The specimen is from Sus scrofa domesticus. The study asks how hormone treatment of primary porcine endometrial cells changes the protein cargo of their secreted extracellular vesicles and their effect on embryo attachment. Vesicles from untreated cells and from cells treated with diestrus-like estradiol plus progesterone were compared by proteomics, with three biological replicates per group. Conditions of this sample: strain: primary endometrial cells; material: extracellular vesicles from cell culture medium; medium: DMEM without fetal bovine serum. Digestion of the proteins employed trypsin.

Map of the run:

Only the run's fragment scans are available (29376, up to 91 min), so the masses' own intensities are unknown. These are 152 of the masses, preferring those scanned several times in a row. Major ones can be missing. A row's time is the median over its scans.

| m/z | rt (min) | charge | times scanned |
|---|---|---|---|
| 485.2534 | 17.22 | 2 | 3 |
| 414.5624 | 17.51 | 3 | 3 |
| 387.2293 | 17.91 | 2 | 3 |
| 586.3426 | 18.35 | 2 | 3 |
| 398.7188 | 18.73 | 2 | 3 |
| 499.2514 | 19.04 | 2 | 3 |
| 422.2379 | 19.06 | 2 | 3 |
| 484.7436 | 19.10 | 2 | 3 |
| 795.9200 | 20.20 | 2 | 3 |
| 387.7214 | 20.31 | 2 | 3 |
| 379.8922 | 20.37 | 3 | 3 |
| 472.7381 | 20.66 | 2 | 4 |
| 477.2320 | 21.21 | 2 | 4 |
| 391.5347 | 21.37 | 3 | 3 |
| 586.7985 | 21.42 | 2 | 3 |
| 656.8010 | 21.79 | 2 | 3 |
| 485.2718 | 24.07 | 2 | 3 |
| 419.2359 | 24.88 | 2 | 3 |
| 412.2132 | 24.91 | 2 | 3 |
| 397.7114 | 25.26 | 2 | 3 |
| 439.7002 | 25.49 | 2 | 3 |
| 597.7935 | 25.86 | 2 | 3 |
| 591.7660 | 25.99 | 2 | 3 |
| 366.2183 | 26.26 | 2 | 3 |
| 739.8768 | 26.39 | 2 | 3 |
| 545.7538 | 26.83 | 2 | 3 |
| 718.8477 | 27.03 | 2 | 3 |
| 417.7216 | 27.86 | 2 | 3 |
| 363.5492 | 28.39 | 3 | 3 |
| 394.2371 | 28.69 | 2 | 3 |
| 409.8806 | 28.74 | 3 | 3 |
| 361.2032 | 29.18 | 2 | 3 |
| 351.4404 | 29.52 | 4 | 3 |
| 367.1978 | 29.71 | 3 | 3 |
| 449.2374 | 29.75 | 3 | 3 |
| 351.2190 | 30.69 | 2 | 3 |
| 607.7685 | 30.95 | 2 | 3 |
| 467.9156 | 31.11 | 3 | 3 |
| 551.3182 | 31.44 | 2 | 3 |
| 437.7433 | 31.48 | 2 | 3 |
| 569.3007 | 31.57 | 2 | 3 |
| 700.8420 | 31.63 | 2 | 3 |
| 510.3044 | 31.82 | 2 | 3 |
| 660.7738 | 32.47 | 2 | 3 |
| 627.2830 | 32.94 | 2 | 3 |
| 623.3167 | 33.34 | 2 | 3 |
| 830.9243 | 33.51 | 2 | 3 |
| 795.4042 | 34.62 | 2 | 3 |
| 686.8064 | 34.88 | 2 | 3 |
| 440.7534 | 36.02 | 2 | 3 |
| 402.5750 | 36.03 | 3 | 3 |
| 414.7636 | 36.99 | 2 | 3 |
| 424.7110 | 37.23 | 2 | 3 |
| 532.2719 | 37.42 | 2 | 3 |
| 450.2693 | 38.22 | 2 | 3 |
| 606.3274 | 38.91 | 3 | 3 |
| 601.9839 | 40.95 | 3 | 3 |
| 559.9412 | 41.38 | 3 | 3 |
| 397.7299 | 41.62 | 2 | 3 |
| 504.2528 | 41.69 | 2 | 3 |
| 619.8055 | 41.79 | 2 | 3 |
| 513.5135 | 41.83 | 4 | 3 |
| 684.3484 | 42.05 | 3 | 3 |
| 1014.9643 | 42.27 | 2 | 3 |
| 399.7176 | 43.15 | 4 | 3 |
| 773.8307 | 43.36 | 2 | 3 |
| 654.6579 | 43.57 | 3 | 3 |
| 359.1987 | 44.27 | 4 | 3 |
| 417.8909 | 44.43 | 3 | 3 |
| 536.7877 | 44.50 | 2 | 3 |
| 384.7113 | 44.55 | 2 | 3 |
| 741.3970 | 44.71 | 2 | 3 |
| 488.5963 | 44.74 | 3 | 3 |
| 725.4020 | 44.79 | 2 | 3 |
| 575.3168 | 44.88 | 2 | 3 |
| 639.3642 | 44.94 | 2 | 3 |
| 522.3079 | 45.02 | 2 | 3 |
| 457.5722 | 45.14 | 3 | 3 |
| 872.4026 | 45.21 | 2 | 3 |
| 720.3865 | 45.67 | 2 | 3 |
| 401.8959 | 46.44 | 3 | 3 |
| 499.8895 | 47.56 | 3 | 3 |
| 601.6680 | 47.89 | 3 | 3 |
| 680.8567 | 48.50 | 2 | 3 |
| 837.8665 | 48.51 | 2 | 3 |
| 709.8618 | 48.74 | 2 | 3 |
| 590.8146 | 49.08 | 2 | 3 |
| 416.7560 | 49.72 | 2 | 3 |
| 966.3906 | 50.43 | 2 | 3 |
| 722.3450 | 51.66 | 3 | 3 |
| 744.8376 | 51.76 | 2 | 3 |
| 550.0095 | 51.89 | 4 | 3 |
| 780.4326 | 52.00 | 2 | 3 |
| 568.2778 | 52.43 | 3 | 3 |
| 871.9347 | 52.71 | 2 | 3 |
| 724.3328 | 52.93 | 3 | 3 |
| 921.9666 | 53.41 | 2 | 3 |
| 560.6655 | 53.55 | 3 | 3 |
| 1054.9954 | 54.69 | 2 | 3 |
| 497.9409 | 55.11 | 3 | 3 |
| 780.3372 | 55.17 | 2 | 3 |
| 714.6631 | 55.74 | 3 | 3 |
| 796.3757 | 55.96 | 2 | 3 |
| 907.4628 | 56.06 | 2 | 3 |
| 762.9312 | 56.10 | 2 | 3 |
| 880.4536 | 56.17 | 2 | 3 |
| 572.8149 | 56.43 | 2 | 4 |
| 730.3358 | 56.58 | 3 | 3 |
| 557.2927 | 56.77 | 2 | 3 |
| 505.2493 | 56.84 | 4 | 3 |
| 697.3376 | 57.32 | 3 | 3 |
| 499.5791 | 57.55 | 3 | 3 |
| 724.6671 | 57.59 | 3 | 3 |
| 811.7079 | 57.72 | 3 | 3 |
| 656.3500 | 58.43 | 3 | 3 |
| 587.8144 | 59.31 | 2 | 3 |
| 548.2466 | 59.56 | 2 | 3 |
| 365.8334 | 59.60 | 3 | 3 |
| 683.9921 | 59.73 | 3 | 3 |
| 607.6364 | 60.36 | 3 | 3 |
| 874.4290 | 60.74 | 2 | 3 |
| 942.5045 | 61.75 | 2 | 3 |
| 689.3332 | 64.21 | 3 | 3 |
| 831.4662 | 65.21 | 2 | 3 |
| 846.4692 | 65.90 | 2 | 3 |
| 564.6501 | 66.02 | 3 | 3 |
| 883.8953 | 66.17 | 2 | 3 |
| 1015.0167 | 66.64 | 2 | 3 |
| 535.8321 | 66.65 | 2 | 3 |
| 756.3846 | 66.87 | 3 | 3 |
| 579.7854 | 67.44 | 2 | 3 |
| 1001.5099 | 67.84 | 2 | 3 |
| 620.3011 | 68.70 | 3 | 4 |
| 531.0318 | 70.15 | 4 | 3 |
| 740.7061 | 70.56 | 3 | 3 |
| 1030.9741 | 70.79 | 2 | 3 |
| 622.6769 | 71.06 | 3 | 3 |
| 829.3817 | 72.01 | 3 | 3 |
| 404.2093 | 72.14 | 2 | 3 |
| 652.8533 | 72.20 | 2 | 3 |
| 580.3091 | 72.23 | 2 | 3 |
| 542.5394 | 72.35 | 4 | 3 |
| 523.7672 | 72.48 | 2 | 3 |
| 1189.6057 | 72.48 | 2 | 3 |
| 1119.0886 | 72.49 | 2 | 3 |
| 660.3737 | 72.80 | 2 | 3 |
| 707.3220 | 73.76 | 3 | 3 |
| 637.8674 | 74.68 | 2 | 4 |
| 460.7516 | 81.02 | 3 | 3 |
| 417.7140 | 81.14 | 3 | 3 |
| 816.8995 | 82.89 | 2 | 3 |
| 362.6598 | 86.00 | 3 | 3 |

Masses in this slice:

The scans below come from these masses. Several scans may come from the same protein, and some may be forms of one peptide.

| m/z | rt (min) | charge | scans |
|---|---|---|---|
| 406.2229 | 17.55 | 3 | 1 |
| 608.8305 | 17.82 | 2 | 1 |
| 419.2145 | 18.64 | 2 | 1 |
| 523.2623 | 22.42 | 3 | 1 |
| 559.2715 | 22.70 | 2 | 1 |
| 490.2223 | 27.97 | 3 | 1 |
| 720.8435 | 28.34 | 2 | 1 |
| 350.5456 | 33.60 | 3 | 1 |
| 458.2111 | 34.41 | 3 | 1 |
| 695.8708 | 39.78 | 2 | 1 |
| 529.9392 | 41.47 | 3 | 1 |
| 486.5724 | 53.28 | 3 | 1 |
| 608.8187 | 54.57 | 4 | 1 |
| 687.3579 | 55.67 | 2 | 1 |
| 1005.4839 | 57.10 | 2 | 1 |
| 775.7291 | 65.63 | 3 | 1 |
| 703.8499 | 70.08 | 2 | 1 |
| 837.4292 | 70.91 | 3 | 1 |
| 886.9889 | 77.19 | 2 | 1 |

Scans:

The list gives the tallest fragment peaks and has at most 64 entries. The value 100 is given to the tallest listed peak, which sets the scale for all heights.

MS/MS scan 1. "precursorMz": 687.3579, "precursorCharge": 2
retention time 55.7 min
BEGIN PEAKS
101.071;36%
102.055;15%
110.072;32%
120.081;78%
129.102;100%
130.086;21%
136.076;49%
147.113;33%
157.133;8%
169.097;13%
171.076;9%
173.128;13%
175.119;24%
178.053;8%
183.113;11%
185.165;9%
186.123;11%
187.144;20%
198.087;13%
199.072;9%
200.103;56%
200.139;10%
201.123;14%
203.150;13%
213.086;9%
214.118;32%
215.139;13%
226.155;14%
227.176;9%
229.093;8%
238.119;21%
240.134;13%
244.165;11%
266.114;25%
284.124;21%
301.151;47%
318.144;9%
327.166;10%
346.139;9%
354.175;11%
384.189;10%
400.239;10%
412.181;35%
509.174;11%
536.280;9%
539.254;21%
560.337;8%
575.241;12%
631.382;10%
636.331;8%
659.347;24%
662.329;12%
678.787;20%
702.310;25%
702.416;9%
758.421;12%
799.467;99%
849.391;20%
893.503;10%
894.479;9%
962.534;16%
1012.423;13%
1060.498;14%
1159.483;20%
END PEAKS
Leading candidate: (pyro)-QTAQYPAANSLVK (0.99)
Interpreted peaks:
y1	147.11
y5	560.34
y6	631.38
y7	702.42
y8	799.47
y8^2	400.24
y9	962.53
b2	213.09
b3	284.12
b4	412.18
b5	575.24
y1-H2O	129.10
y1-NH3	130.09
b3-H2O	266.11
a4	384.19
int PAA	240.13
int TAQ	301.15
int PAAN	354.18
immonium Q	101.07
immonium Y	136.08

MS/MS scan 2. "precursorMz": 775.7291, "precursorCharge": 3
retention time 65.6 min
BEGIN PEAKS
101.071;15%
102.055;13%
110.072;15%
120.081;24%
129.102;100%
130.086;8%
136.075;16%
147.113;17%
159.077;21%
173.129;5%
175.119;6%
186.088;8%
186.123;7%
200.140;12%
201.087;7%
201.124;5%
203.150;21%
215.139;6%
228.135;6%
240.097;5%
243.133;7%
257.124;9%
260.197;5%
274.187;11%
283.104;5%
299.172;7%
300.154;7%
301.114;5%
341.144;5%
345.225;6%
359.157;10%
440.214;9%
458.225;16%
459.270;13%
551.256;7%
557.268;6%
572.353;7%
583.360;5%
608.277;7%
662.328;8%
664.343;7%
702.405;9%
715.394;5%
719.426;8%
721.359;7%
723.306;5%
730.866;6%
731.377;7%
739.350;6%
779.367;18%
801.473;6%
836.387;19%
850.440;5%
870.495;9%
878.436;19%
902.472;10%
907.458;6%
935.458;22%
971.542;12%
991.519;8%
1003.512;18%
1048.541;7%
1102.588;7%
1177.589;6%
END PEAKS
Leading candidate: TIQDSNYGGKIPIVC[+71.0371]FAQGGGK selected as M+1 (0.60)
Interpreted peaks:
y1	147.11
y7	664.34
b2	215.14
b4	458.23
b11	1177.59
y1-H2O	129.10
y1-NH3	130.09
y2-H2O	186.12
b4-H2O	440.21
immonium Q	101.07
immonium F	120.08
immonium Y	136.08

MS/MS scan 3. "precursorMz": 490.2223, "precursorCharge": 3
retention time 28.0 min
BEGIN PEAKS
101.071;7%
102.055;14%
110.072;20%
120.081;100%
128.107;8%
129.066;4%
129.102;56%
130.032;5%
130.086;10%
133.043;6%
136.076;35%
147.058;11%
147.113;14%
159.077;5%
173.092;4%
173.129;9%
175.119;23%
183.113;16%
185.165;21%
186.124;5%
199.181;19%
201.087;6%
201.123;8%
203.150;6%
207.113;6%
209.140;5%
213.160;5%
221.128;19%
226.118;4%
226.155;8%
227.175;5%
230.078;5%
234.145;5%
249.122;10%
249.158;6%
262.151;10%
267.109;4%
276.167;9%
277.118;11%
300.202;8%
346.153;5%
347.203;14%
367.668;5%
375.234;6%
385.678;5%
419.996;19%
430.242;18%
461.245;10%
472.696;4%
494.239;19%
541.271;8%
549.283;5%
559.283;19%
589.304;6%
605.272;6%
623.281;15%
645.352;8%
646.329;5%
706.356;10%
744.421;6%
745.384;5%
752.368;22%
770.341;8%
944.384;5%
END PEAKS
Leading candidate: VITFC[+71.0371]DHM[+15.9949]SNSK (0.90)
Interpreted peaks:
y1	147.11
y2	234.15
b2	213.16
y1-H2O	129.10
y1-NH3	130.09
y7-CH4SO	770.34
y8-CH4SO	944.38
a2	185.17
immonium H	110.07
immonium F	120.08

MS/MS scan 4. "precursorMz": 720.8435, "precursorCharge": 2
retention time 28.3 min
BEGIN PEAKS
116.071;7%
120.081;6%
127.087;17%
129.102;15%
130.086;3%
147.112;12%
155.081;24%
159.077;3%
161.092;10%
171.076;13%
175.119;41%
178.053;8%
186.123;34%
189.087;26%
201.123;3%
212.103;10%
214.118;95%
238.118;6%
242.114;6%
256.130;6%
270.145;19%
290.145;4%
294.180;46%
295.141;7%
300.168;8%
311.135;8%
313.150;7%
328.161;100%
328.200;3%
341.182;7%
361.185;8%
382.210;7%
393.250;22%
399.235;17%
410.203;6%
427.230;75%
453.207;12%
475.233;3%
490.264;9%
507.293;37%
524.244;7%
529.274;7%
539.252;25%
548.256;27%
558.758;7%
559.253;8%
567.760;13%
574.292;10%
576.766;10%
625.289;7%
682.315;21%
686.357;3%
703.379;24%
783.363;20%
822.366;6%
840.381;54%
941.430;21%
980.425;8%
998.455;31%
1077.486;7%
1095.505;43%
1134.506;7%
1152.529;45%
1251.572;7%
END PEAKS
Leading candidate: STVGPGTGTGTAYDR selected as M+1 (0.99)
Interpreted peaks:
y1	175.12
y2	290.15
y3	453.21
y4	524.24
y5	625.29
y6	682.32
y7	783.36
y8	840.38
y9	941.43
y10	998.46
y11	1095.51
y11^2	548.26
y12	1152.53
y12^2	576.77
b2	189.09
y8-H2O	822.37
y11-H2O	1077.49
y11-H2O^2	539.25
y12-H2O	1134.51
y12-H2O^2	567.76
b2-H2O	171.08
b3-H2O	270.15
a2	161.09
int GP-CO	127.09
int GP	155.08
int GT	159.08
int TV	201.12
int GPG	212.10
int PGT-H2O	238.12
int PGT	256.13
int GPGT	313.15

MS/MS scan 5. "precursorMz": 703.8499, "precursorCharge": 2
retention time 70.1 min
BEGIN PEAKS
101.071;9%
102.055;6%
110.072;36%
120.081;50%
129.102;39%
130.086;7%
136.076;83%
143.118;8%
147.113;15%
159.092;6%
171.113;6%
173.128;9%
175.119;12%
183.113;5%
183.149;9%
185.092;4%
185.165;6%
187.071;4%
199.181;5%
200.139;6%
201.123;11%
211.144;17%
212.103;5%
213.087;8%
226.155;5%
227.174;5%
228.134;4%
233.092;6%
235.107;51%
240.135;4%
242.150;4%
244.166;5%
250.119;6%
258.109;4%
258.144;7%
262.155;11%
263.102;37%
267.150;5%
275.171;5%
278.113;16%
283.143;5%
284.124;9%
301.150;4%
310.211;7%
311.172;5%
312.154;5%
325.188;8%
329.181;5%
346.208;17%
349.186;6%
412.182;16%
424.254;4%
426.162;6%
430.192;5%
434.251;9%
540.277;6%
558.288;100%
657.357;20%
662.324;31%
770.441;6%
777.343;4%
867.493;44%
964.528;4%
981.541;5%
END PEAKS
Leading candidate: DFYNPLVPDAQK (0.99)
Interpreted peaks:
y1	147.11
y2	275.17
y3	346.21
y5	558.29
y6	657.36
y6^2	329.18
y7	770.44
y8	867.49
y8^2	434.25
y9	981.54
b2	263.10
b3	426.16
y1-H2O	129.10
y1-NH3	130.09
y2-NH3	258.14
y5-H2O	540.28
a2	235.11
int PL-CO	183.15
int PD-CO	185.09
int DA	187.07
int PL	211.14
int NP	212.10
int PD	213.09
int YN-CO	250.12
int YN	278.11
int PDA	284.12
int PLV	310.21
int VPD	312.15
int NPL	325.19
int PDAQ	412.18
int NPLV	424.25
immonium Q	101.07
immonium F	120.08
immonium Y	136.08

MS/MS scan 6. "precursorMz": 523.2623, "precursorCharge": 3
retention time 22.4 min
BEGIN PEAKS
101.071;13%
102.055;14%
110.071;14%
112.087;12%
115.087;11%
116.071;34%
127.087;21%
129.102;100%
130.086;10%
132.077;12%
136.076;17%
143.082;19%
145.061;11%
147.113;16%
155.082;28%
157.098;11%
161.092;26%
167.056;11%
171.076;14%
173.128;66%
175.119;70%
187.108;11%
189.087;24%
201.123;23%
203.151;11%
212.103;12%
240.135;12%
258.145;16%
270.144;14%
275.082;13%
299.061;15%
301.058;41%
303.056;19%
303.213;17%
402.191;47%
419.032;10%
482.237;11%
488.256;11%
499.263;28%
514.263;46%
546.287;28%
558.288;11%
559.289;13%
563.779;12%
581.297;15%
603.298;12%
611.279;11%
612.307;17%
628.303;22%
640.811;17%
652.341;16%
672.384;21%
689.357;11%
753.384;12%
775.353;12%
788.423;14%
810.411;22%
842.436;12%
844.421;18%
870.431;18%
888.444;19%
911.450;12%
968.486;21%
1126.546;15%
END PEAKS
Leading candidate: STVGPGTGTGTAYDRK (0.99)
Interpreted peaks:
y1	147.11
y2	303.21
y4	581.30
y5	652.34
y6	753.38
y7	810.41
y8	911.45
y9	968.49
y11	1126.55
y11^2	563.78
y12^2	612.31
y13^2	640.81
b2	189.09
y1-H2O	129.10
y1-NH3	130.09
y12-H2O^2	603.30
b2-H2O	171.08
b3-H2O	270.14
a2	161.09
int GPG	212.10
int TVG-H2O	240.14
int TVG	258.15
immonium R-NH3	112.09
immonium Y	136.08

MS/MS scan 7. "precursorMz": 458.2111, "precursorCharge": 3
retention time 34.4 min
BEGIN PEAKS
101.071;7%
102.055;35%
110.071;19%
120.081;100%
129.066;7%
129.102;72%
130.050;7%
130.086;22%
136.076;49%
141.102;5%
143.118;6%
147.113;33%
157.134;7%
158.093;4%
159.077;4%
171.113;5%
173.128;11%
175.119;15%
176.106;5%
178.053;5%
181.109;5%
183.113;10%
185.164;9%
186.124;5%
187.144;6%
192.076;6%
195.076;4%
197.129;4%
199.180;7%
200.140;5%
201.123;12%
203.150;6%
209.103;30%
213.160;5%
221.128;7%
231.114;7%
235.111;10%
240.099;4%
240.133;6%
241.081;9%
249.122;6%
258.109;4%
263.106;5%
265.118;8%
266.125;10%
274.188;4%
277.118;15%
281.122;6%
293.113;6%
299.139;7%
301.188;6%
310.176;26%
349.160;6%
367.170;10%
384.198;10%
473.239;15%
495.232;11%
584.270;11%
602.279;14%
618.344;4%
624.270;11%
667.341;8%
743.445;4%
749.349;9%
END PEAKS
Leading candidate: AHGTQEFEYYK (0.99)
Interpreted peaks:
y1	147.11
y2	310.18
y3	473.24
y4	602.28
y5	749.35
b2	209.10
b3	266.13
b4	367.17
b5	495.23
b6	624.27
y1-H2O	129.10
y1-NH3	130.09
y4-H2O	584.27
b4-H2O	349.16
a2	181.11
int GT	159.08
int QE-H2O	240.10
int EF-CO	249.12
int QE	258.11
int EY-CO	265.12
int EF	277.12
int EY	293.11
immonium Q	101.07
immonium E	102.06
immonium H	110.07
immonium F	120.08
immonium Y	136.08

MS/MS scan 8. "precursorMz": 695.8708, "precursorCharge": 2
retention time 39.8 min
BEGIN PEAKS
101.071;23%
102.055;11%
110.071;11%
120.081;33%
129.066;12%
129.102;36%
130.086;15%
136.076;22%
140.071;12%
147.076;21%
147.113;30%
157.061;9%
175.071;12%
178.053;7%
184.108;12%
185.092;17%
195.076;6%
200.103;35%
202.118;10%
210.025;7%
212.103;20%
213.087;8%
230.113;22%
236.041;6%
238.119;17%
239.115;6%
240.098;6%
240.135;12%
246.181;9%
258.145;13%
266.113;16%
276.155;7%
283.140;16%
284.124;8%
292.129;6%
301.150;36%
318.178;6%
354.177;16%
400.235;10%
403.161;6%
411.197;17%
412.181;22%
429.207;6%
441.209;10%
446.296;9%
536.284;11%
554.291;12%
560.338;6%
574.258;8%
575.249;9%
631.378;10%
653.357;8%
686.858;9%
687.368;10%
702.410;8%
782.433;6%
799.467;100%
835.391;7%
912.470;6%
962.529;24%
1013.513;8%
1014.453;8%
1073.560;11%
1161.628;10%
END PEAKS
Relative to scan 1, this peptide measures about 17.03 Da heavier. The peaks in common include that scan's y1, y5, y6, y7, y8, y8^2 and y9. Moved by the same mass: scan 1's b2 to 230.11, b3 to 301.15, b4 to 429.21.
Leading candidate: QTAQYPAANSLVK (0.99)
Interpreted peaks:
y1	147.11
y2	246.18
y4	446.30
y5	560.34
y6	631.38
y7	702.41
y8	799.47
y8^2	400.24
y9	962.53
y11	1161.63
b2	230.11
b3	301.15
b4	429.21
y1-H2O	129.10
y1-NH3	130.09
y8-NH3	782.43
y10-NH3	1073.56
b2-H2O	212.10
b2-NH3	213.09
b3-H2O	283.14
b3-NH3	284.12
b4-H2O	411.20
b4-NH3	412.18
b5-H2O	574.26
b5-NH3	575.25
b10-H2O	1014.45
a1	101.07
a2	202.12
precursor-H2O^2	686.86
int AQ	200.10
int PAA	240.14
int QY	292.13
int PAAN	354.18
int PAANS	441.21
int PAANSL	554.29
immonium Y	136.08

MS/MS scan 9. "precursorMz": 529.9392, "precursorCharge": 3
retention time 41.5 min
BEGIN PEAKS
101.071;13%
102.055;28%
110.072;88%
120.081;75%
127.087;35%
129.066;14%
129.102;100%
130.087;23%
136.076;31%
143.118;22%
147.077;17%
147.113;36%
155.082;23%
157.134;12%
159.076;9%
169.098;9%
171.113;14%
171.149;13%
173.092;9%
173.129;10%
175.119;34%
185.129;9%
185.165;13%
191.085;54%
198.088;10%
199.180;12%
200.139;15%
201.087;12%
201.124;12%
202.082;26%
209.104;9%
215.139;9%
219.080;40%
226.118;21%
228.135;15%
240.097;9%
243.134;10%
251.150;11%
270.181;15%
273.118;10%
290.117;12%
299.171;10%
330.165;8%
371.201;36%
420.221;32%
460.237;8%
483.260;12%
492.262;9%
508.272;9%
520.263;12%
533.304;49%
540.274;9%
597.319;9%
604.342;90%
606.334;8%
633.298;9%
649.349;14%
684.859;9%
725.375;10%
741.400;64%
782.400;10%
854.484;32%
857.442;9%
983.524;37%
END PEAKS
Leading candidate: M(ox)AASNIELHALSTGR selected as M+1 (0.99)
Interpreted peaks:
y1	175.12
y4	420.22
y5	533.30
y6	604.34
y7	741.40
y7^2	371.20
y8	854.48
y9	983.52
y9^2	492.26
y12^2	649.35
y13^2	684.86
b2	219.08
b3	290.12
y9-H2O^2	483.26
y11-NH3^2	597.32
b2-CH4SO	155.08
b3-CH4SO	226.12
b6-CH4SO	540.27
b8-CH4SO	782.40
a2	191.09
precursor-CH4SO^3	508.27
int AL-CO	157.13
int AS	159.08
int LS-CO	173.13
int AL	185.13
int NI-CO	200.14
int LS	201.12
int SN	202.08
int HA	209.10
int IE-CO	215.14
int NI	228.14
int IE	243.13
int LH	251.15
int ASN	273.12
immonium E	102.06
immonium H	110.07

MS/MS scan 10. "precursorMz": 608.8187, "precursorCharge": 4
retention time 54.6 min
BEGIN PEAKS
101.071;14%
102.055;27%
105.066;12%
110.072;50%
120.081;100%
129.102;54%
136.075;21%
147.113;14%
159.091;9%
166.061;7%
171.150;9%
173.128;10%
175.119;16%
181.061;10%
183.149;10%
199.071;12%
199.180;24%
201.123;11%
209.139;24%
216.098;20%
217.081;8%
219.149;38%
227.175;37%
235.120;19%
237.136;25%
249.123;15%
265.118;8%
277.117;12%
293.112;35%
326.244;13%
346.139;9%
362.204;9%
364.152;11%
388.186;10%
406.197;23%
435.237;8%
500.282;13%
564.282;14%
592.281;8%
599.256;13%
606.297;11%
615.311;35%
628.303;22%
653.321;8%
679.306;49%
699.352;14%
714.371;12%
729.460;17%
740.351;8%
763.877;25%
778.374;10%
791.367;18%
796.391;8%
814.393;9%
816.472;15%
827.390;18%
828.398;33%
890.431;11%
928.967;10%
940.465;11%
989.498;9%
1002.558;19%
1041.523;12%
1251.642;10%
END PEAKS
Leading candidate: VFESLPHENKPLTLSSYQTNK (0.90)
Interpreted peaks:
y1	147.11
y3	362.20
y5	653.32
y6	740.35
y7	827.39
y8	940.47
y9	1041.52
y11	1251.64
y16^2	928.97
y1-H2O	129.10
a2	219.15
int PHENK	606.30
immonium Q	101.07
immonium E	102.06
immonium H	110.07
immonium F	120.08
immonium Y	136.08

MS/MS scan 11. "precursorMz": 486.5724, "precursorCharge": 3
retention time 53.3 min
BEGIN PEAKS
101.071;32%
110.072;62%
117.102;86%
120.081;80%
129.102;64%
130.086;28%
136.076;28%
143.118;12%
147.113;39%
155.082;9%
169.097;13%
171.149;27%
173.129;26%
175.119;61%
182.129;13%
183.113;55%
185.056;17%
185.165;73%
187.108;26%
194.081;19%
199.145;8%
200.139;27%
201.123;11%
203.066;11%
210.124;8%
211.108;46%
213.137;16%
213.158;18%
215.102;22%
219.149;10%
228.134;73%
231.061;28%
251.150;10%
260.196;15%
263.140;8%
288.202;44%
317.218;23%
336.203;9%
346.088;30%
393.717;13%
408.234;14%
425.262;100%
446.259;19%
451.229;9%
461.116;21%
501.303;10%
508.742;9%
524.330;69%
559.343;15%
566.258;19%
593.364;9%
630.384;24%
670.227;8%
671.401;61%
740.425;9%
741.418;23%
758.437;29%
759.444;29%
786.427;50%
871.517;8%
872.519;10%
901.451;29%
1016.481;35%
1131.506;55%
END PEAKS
Leading candidate: VQVDDDDFVHLR (0.99)
Interpreted peaks:
y1	175.12
y2	288.20
y3	425.26
y3^2	213.14
y4	524.33
y5	671.40
y5^2	336.20
y6	786.43
y6^2	393.72
y7	901.45
y7^2	451.23
y8	1016.48
y8^2	508.74
y9	1131.51
y9^2	566.26
b2	228.13
y3-NH3	408.23
b2-H2O	210.12
b2-NH3	211.11
a2	200.14
int VD-CO	187.11
int DD-CO	203.07
int VD	215.10
int DD	231.06
int HL	251.15
int DDD	346.09
int DDDD	461.12
immonium Q	101.07
immonium H	110.07
immonium F	120.08

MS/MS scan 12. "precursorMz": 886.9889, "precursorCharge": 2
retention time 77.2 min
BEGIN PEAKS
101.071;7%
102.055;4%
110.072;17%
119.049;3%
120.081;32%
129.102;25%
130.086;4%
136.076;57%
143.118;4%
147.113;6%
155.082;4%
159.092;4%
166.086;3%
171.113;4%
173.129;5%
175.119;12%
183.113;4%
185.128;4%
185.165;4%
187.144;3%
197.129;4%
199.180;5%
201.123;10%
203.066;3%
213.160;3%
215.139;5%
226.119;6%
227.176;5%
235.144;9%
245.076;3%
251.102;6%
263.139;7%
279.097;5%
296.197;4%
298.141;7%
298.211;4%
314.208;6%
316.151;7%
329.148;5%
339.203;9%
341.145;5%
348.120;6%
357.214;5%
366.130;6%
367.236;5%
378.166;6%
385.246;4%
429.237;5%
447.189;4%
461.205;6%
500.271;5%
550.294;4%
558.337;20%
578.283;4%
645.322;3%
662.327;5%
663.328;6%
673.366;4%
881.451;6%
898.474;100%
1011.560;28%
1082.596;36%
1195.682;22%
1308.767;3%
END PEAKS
Leading candidate: VYDSLLALPQDLQAAR (0.90)
Interpreted peaks:
y1	175.12
y5	558.34
y6	673.37
y8	898.47
y9	1011.56
y10	1082.60
y11	1195.68
y12	1308.77
b2	263.14
b3	378.17
b5	578.28
y8-NH3	881.45
b4-H2O	447.19
a2	235.14
int SL-CO	173.13
int SL-H2O	183.11
int LA	185.13
int LL-CO	199.18
int SL	201.12
int DS	203.07
int PQ	226.12
int LL	227.18
int YD-CO	251.10
int YD	279.10
int SLL-H2O	296.20
int DSL-H2O	298.14
int LLA	298.21
int SLL	314.21
int DSL	316.15
int LPQ	339.20
int PQD	341.15
int YDS-H2O	348.12
int YDS	366.13
int SLLA	385.25
int DSLL	429.24
immonium Q	101.07
immonium Y	136.08

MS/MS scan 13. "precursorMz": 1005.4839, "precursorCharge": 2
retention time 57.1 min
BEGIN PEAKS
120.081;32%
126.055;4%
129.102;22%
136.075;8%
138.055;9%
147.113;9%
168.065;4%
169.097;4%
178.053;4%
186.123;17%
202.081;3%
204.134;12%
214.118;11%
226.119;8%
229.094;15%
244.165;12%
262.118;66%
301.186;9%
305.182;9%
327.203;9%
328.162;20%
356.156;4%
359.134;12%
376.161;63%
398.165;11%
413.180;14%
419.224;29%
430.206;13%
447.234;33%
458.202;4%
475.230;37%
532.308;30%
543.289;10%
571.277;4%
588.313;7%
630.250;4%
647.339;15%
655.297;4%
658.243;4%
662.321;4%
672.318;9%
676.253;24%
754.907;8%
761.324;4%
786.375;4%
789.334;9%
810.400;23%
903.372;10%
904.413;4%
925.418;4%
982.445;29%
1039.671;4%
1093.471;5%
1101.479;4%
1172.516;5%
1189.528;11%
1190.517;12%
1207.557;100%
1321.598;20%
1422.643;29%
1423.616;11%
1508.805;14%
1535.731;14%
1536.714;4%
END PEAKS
Leading candidate: FNNVITNPQGDYDINTGK (0.99)
Interpreted peaks:
y1	147.11
y2	204.13
y3	305.18
y4	419.22
y5	532.31
y6	647.34
y7	810.40
y8	925.42
y9	982.45
y11	1207.56
y12	1321.60
y13	1422.64
y14	1535.73
b2	262.12
b3	376.16
b4	475.23
b5	588.31
y1-H2O	129.10
y2-H2O	186.12
y10-NH3	1093.47
b3-NH3	359.13
b4-NH3	458.20
b7-NH3	786.38
a4	447.23
int NV	214.12
int PQ	226.12
int NN	229.09
int NVI	327.20
int NNV	328.16
int PQGD	398.17
int PQGDYD	676.25
immonium F	120.08
immonium Y	136.08

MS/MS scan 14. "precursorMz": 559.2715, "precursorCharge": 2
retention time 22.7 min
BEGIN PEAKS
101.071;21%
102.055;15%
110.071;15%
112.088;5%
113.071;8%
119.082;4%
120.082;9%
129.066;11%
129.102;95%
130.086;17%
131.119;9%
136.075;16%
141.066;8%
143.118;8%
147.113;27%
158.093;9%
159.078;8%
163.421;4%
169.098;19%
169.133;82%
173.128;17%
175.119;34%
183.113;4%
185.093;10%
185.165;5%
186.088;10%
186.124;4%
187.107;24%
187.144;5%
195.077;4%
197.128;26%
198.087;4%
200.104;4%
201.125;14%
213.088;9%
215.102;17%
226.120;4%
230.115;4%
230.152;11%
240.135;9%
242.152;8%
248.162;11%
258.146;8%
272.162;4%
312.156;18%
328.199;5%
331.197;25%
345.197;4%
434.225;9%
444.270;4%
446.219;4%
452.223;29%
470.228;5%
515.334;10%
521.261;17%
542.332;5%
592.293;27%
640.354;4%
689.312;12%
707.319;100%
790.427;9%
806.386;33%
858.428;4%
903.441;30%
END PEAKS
Leading candidate: VDPVDASGTEK (0.99)
Interpreted peaks:
y1	147.11
y4	434.23
y5	521.26
y6	592.29
y7	707.32
y8	806.39
y9	903.44
y9^2	452.22
b2	215.10
b3	312.16
y1-H2O	129.10
y1-NH3	130.09
y2-H2O	258.15
y7-H2O	689.31
a2	187.11
immonium E	102.06

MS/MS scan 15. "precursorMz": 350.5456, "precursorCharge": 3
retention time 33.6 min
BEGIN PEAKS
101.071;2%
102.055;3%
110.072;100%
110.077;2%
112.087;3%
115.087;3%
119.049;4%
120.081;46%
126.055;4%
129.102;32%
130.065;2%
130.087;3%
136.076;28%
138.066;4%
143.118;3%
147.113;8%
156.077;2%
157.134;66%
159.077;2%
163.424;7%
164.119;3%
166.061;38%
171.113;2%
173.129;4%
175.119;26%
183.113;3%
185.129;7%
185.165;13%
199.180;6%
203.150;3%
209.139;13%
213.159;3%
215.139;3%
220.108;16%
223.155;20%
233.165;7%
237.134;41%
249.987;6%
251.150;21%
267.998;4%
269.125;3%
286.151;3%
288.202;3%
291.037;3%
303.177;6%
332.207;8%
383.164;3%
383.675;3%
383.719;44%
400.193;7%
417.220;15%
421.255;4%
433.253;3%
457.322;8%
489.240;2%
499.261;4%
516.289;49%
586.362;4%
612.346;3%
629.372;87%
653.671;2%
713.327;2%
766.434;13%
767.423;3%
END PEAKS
Leading candidate: AIVHLVNQR (0.99)
Interpreted peaks:
y1	175.12
y2	303.18
y3	417.22
y4	516.29
y5	629.37
y6	766.43
y6^2	383.72
y7^2	433.25
b2	185.13
b4	421.26
y2-NH3	286.15
y3-NH3	400.19
y4-NH3	499.26
y5-NH3	612.35
a2	157.13
int IV-CO	185.17
int VH-CO	209.14
int IV	213.16
int HL-CO	223.16
int VH	237.13
int HL	251.15
immonium Q	101.07
immonium H	110.07
immonium R-NH3	112.09

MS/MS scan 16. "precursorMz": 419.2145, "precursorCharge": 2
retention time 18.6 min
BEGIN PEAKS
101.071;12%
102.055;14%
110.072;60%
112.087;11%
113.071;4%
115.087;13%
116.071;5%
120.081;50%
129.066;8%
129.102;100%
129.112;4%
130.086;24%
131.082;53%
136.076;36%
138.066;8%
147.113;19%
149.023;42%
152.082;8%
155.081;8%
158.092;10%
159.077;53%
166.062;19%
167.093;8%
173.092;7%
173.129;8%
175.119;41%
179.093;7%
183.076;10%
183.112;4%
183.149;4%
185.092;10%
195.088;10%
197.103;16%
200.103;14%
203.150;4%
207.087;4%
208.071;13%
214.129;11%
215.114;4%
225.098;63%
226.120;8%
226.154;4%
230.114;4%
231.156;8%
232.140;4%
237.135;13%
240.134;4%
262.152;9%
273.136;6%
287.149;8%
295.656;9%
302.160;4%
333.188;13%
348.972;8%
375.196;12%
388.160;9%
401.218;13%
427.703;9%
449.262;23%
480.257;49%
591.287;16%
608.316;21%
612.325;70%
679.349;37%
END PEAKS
Leading candidate: SAAQFTGR (0.99)
Interpreted peaks:
y1	175.12
y2	232.14
y3	333.19
y4	480.26
y5	608.32
y6	679.35
b2	159.08
b3	230.11
y1-NH3	158.09
y2-H2O	214.13
y2-NH3	215.11
y5-NH3	591.29
y5-H2O^2	295.66
a2	131.08
immonium Q	101.07
immonium R-NH3	112.09
immonium F	120.08
immonium R	129.11

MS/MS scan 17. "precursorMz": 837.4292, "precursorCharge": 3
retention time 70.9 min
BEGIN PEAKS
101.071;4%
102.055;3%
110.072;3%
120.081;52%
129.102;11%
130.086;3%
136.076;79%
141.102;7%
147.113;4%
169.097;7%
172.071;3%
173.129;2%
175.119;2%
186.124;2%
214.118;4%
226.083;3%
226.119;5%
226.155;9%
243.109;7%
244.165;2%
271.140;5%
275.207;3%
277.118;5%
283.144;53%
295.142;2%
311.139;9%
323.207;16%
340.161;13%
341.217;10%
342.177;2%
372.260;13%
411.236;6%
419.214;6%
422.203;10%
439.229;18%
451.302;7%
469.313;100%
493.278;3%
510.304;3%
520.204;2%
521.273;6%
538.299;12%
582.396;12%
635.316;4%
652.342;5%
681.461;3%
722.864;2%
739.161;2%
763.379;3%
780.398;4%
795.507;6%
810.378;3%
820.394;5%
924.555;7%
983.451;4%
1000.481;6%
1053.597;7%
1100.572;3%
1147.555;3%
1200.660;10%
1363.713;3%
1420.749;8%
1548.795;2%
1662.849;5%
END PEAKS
Leading candidate: YFPAGNVVNQGYFEENVLPPKK (0.99)
Interpreted peaks:
y1	147.11
y2	275.21
y3	372.26
y4	469.31
y5	582.40
y6	681.46
y7	795.51
y8	924.56
y9	1053.60
y10	1200.66
y11	1363.71
y12	1420.75
y13	1548.80
y14	1662.85
y20^2	1100.57
b2	311.14
b11	1147.56
y1-H2O	129.10
y1-NH3	130.09
y4-H2O	451.30
a2	283.14
int PA-CO	141.10
int PA	169.10
int GN	172.07
int NV-CO	186.12
int NV	214.12
int PAG	226.12
int PK	226.16
int NQ	243.11
int GNV	271.14
int FE	277.12
int PPK	323.21
int PAGN	340.16
int VNQ	342.18
int PAGNV	439.23
int FEEN	520.20
int PAGNVV	538.30
immonium Q	101.07
immonium E	102.06
immonium F	120.08
immonium Y	136.08

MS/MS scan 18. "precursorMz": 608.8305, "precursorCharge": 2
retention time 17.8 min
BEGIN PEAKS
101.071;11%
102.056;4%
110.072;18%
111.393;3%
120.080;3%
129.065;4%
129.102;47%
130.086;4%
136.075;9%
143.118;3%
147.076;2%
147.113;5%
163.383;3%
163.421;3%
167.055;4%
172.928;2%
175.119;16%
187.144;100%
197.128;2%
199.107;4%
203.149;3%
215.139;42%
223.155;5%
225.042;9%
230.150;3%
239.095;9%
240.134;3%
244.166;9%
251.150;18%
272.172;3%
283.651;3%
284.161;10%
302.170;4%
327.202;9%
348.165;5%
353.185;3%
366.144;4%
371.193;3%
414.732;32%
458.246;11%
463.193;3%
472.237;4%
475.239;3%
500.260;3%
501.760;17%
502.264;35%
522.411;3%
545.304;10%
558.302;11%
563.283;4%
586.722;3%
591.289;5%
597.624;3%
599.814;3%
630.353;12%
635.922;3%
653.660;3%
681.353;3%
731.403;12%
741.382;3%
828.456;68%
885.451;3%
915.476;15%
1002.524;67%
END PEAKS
Leading candidate: TLSSPTKPTER (0.99)
Interpreted peaks:
y1	175.12
y4	502.26
y5	630.35
y6	731.40
y7	828.46
y7^2	414.73
y8	915.48
y8^2	458.25
y9	1002.52
y9^2	501.76
y10^2	558.30
b2	215.14
b3	302.17
b2-H2O	197.13
b3-H2O	284.16
b4-H2O	371.19
a2	187.14
precursor-H2O^2	599.81
int PT	199.11
int TK	230.15
int PTK	327.20
immonium E	102.06

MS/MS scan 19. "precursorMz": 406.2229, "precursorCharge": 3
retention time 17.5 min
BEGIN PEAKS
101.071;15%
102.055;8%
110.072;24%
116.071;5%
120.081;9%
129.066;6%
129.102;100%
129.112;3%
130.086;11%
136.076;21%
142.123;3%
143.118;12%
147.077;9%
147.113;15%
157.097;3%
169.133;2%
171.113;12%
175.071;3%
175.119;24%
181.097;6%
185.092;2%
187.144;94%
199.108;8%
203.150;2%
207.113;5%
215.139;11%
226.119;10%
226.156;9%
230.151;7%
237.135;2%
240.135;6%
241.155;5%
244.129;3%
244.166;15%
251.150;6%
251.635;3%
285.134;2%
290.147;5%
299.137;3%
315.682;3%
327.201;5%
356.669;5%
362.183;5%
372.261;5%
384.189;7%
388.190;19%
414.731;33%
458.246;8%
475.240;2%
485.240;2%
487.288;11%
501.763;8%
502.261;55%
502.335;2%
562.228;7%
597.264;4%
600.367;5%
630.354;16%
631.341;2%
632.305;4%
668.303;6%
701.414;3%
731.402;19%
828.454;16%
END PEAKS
The same neutral mass as scan 18, in a different charge state and at about the same time. Recurring here: scan 18's y1, y4, y5, y6, y7, y7^2, y8^2 and y9^2.
Leading candidate: TLSSPTKPTER (0.99)
Interpreted peaks:
y1	175.12
y4	502.26
y4^2	251.64
y5	630.35
y5^2	315.68
y6	731.40
y7	828.45
y7^2	414.73
y8^2	458.25
y9^2	501.76
b2	215.14
y4-NH3	485.24
a2	187.14
int SS-CO	147.08
int SP-CO	157.10
int PT-CO	171.11
int SS	175.07
int PT-H2O	181.10
int SP	185.09
int PT	199.11
int KP	226.16
int TK	230.15
int PTK	327.20
immonium E	102.06
immonium R	129.11

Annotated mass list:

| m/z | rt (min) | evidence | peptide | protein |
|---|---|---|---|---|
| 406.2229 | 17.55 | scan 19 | TLSSPTKPTER | PSMB10 |
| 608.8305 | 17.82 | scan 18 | TLSSPTKPTER | PSMB10 |
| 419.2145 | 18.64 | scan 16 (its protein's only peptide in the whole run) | SAAQFTGR | NAXE (rests on one peptide) |
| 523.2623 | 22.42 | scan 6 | STVGPGTGTGTAYDRK | CLDN3 |
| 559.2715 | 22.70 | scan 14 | VDPVDASGTEK | ALDH9A1 |
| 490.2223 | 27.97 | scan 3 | VITFC[+71.0371]DHM[+15.9949]SNSK | C1QC |
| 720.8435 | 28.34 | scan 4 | STVGPGTGTGTAYDR selected as M+1 | CLDN3 |
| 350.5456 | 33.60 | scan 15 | AIVHLVNQR | PAFAH1B3 |
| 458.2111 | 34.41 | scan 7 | AHGTQEFEYYK | SLC44A2 |
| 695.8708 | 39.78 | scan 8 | QTAQYPAANSLVK | C1QC |
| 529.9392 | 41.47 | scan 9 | M(ox)AASNIELHALSTGR selected as M+1 | PSMB10 |
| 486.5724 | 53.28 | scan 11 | VQVDDDDFVHLR | CSTB |
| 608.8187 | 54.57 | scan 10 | VFESLPHENKPLTLSSYQTNK | CSTB |
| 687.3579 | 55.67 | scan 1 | (pyro)-QTAQYPAANSLVK | C1QC |
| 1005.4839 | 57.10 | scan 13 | FNNVITNPQGDYDINTGK | C1QC |
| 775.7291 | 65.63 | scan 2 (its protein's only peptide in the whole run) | TIQDSNYGGKIPIVC[+71.0371]FAQGGGK selected as M+1 (uncertain) | Transient receptor potential cation channel subfamily M member 8 (A0A4X1TDJ9), if the peptide is right (rests on one peptide) |
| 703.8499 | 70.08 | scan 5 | DFYNPLVPDAQK | CLDN3 |
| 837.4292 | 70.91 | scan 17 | YFPAGNVVNQGYFEENVLPPKK | GLIPR2 |
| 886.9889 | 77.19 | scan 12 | VYDSLLALPQDLQAAR | CLDN3 |

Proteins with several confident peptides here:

- Scans 1, 3, 8 and 13: 3 peptides of Complement C1q C chain (C1QC, A0A286ZSJ7). These scans cover residues 127-157 and 189-200 of its 245 residues.
- Scans 4, 5, 6 and 12: 4 peptides of Claudin (CLDN3, C3VPJ5). These scans cover residues 65-80, 145-156 and 203-218 of its 221 residues.
- Scans 9, 18 and 19: 2 peptides of Proteasome subunit beta (PSMB10, A0A4X1UHX3). These scans cover residues 120-134 and 250-260 of its 296 residues.
- Scans 10 and 11: 2 peptides of Cystatin-B (CSTB, Q29290). These scans cover residues 57-89 of its 98 residues.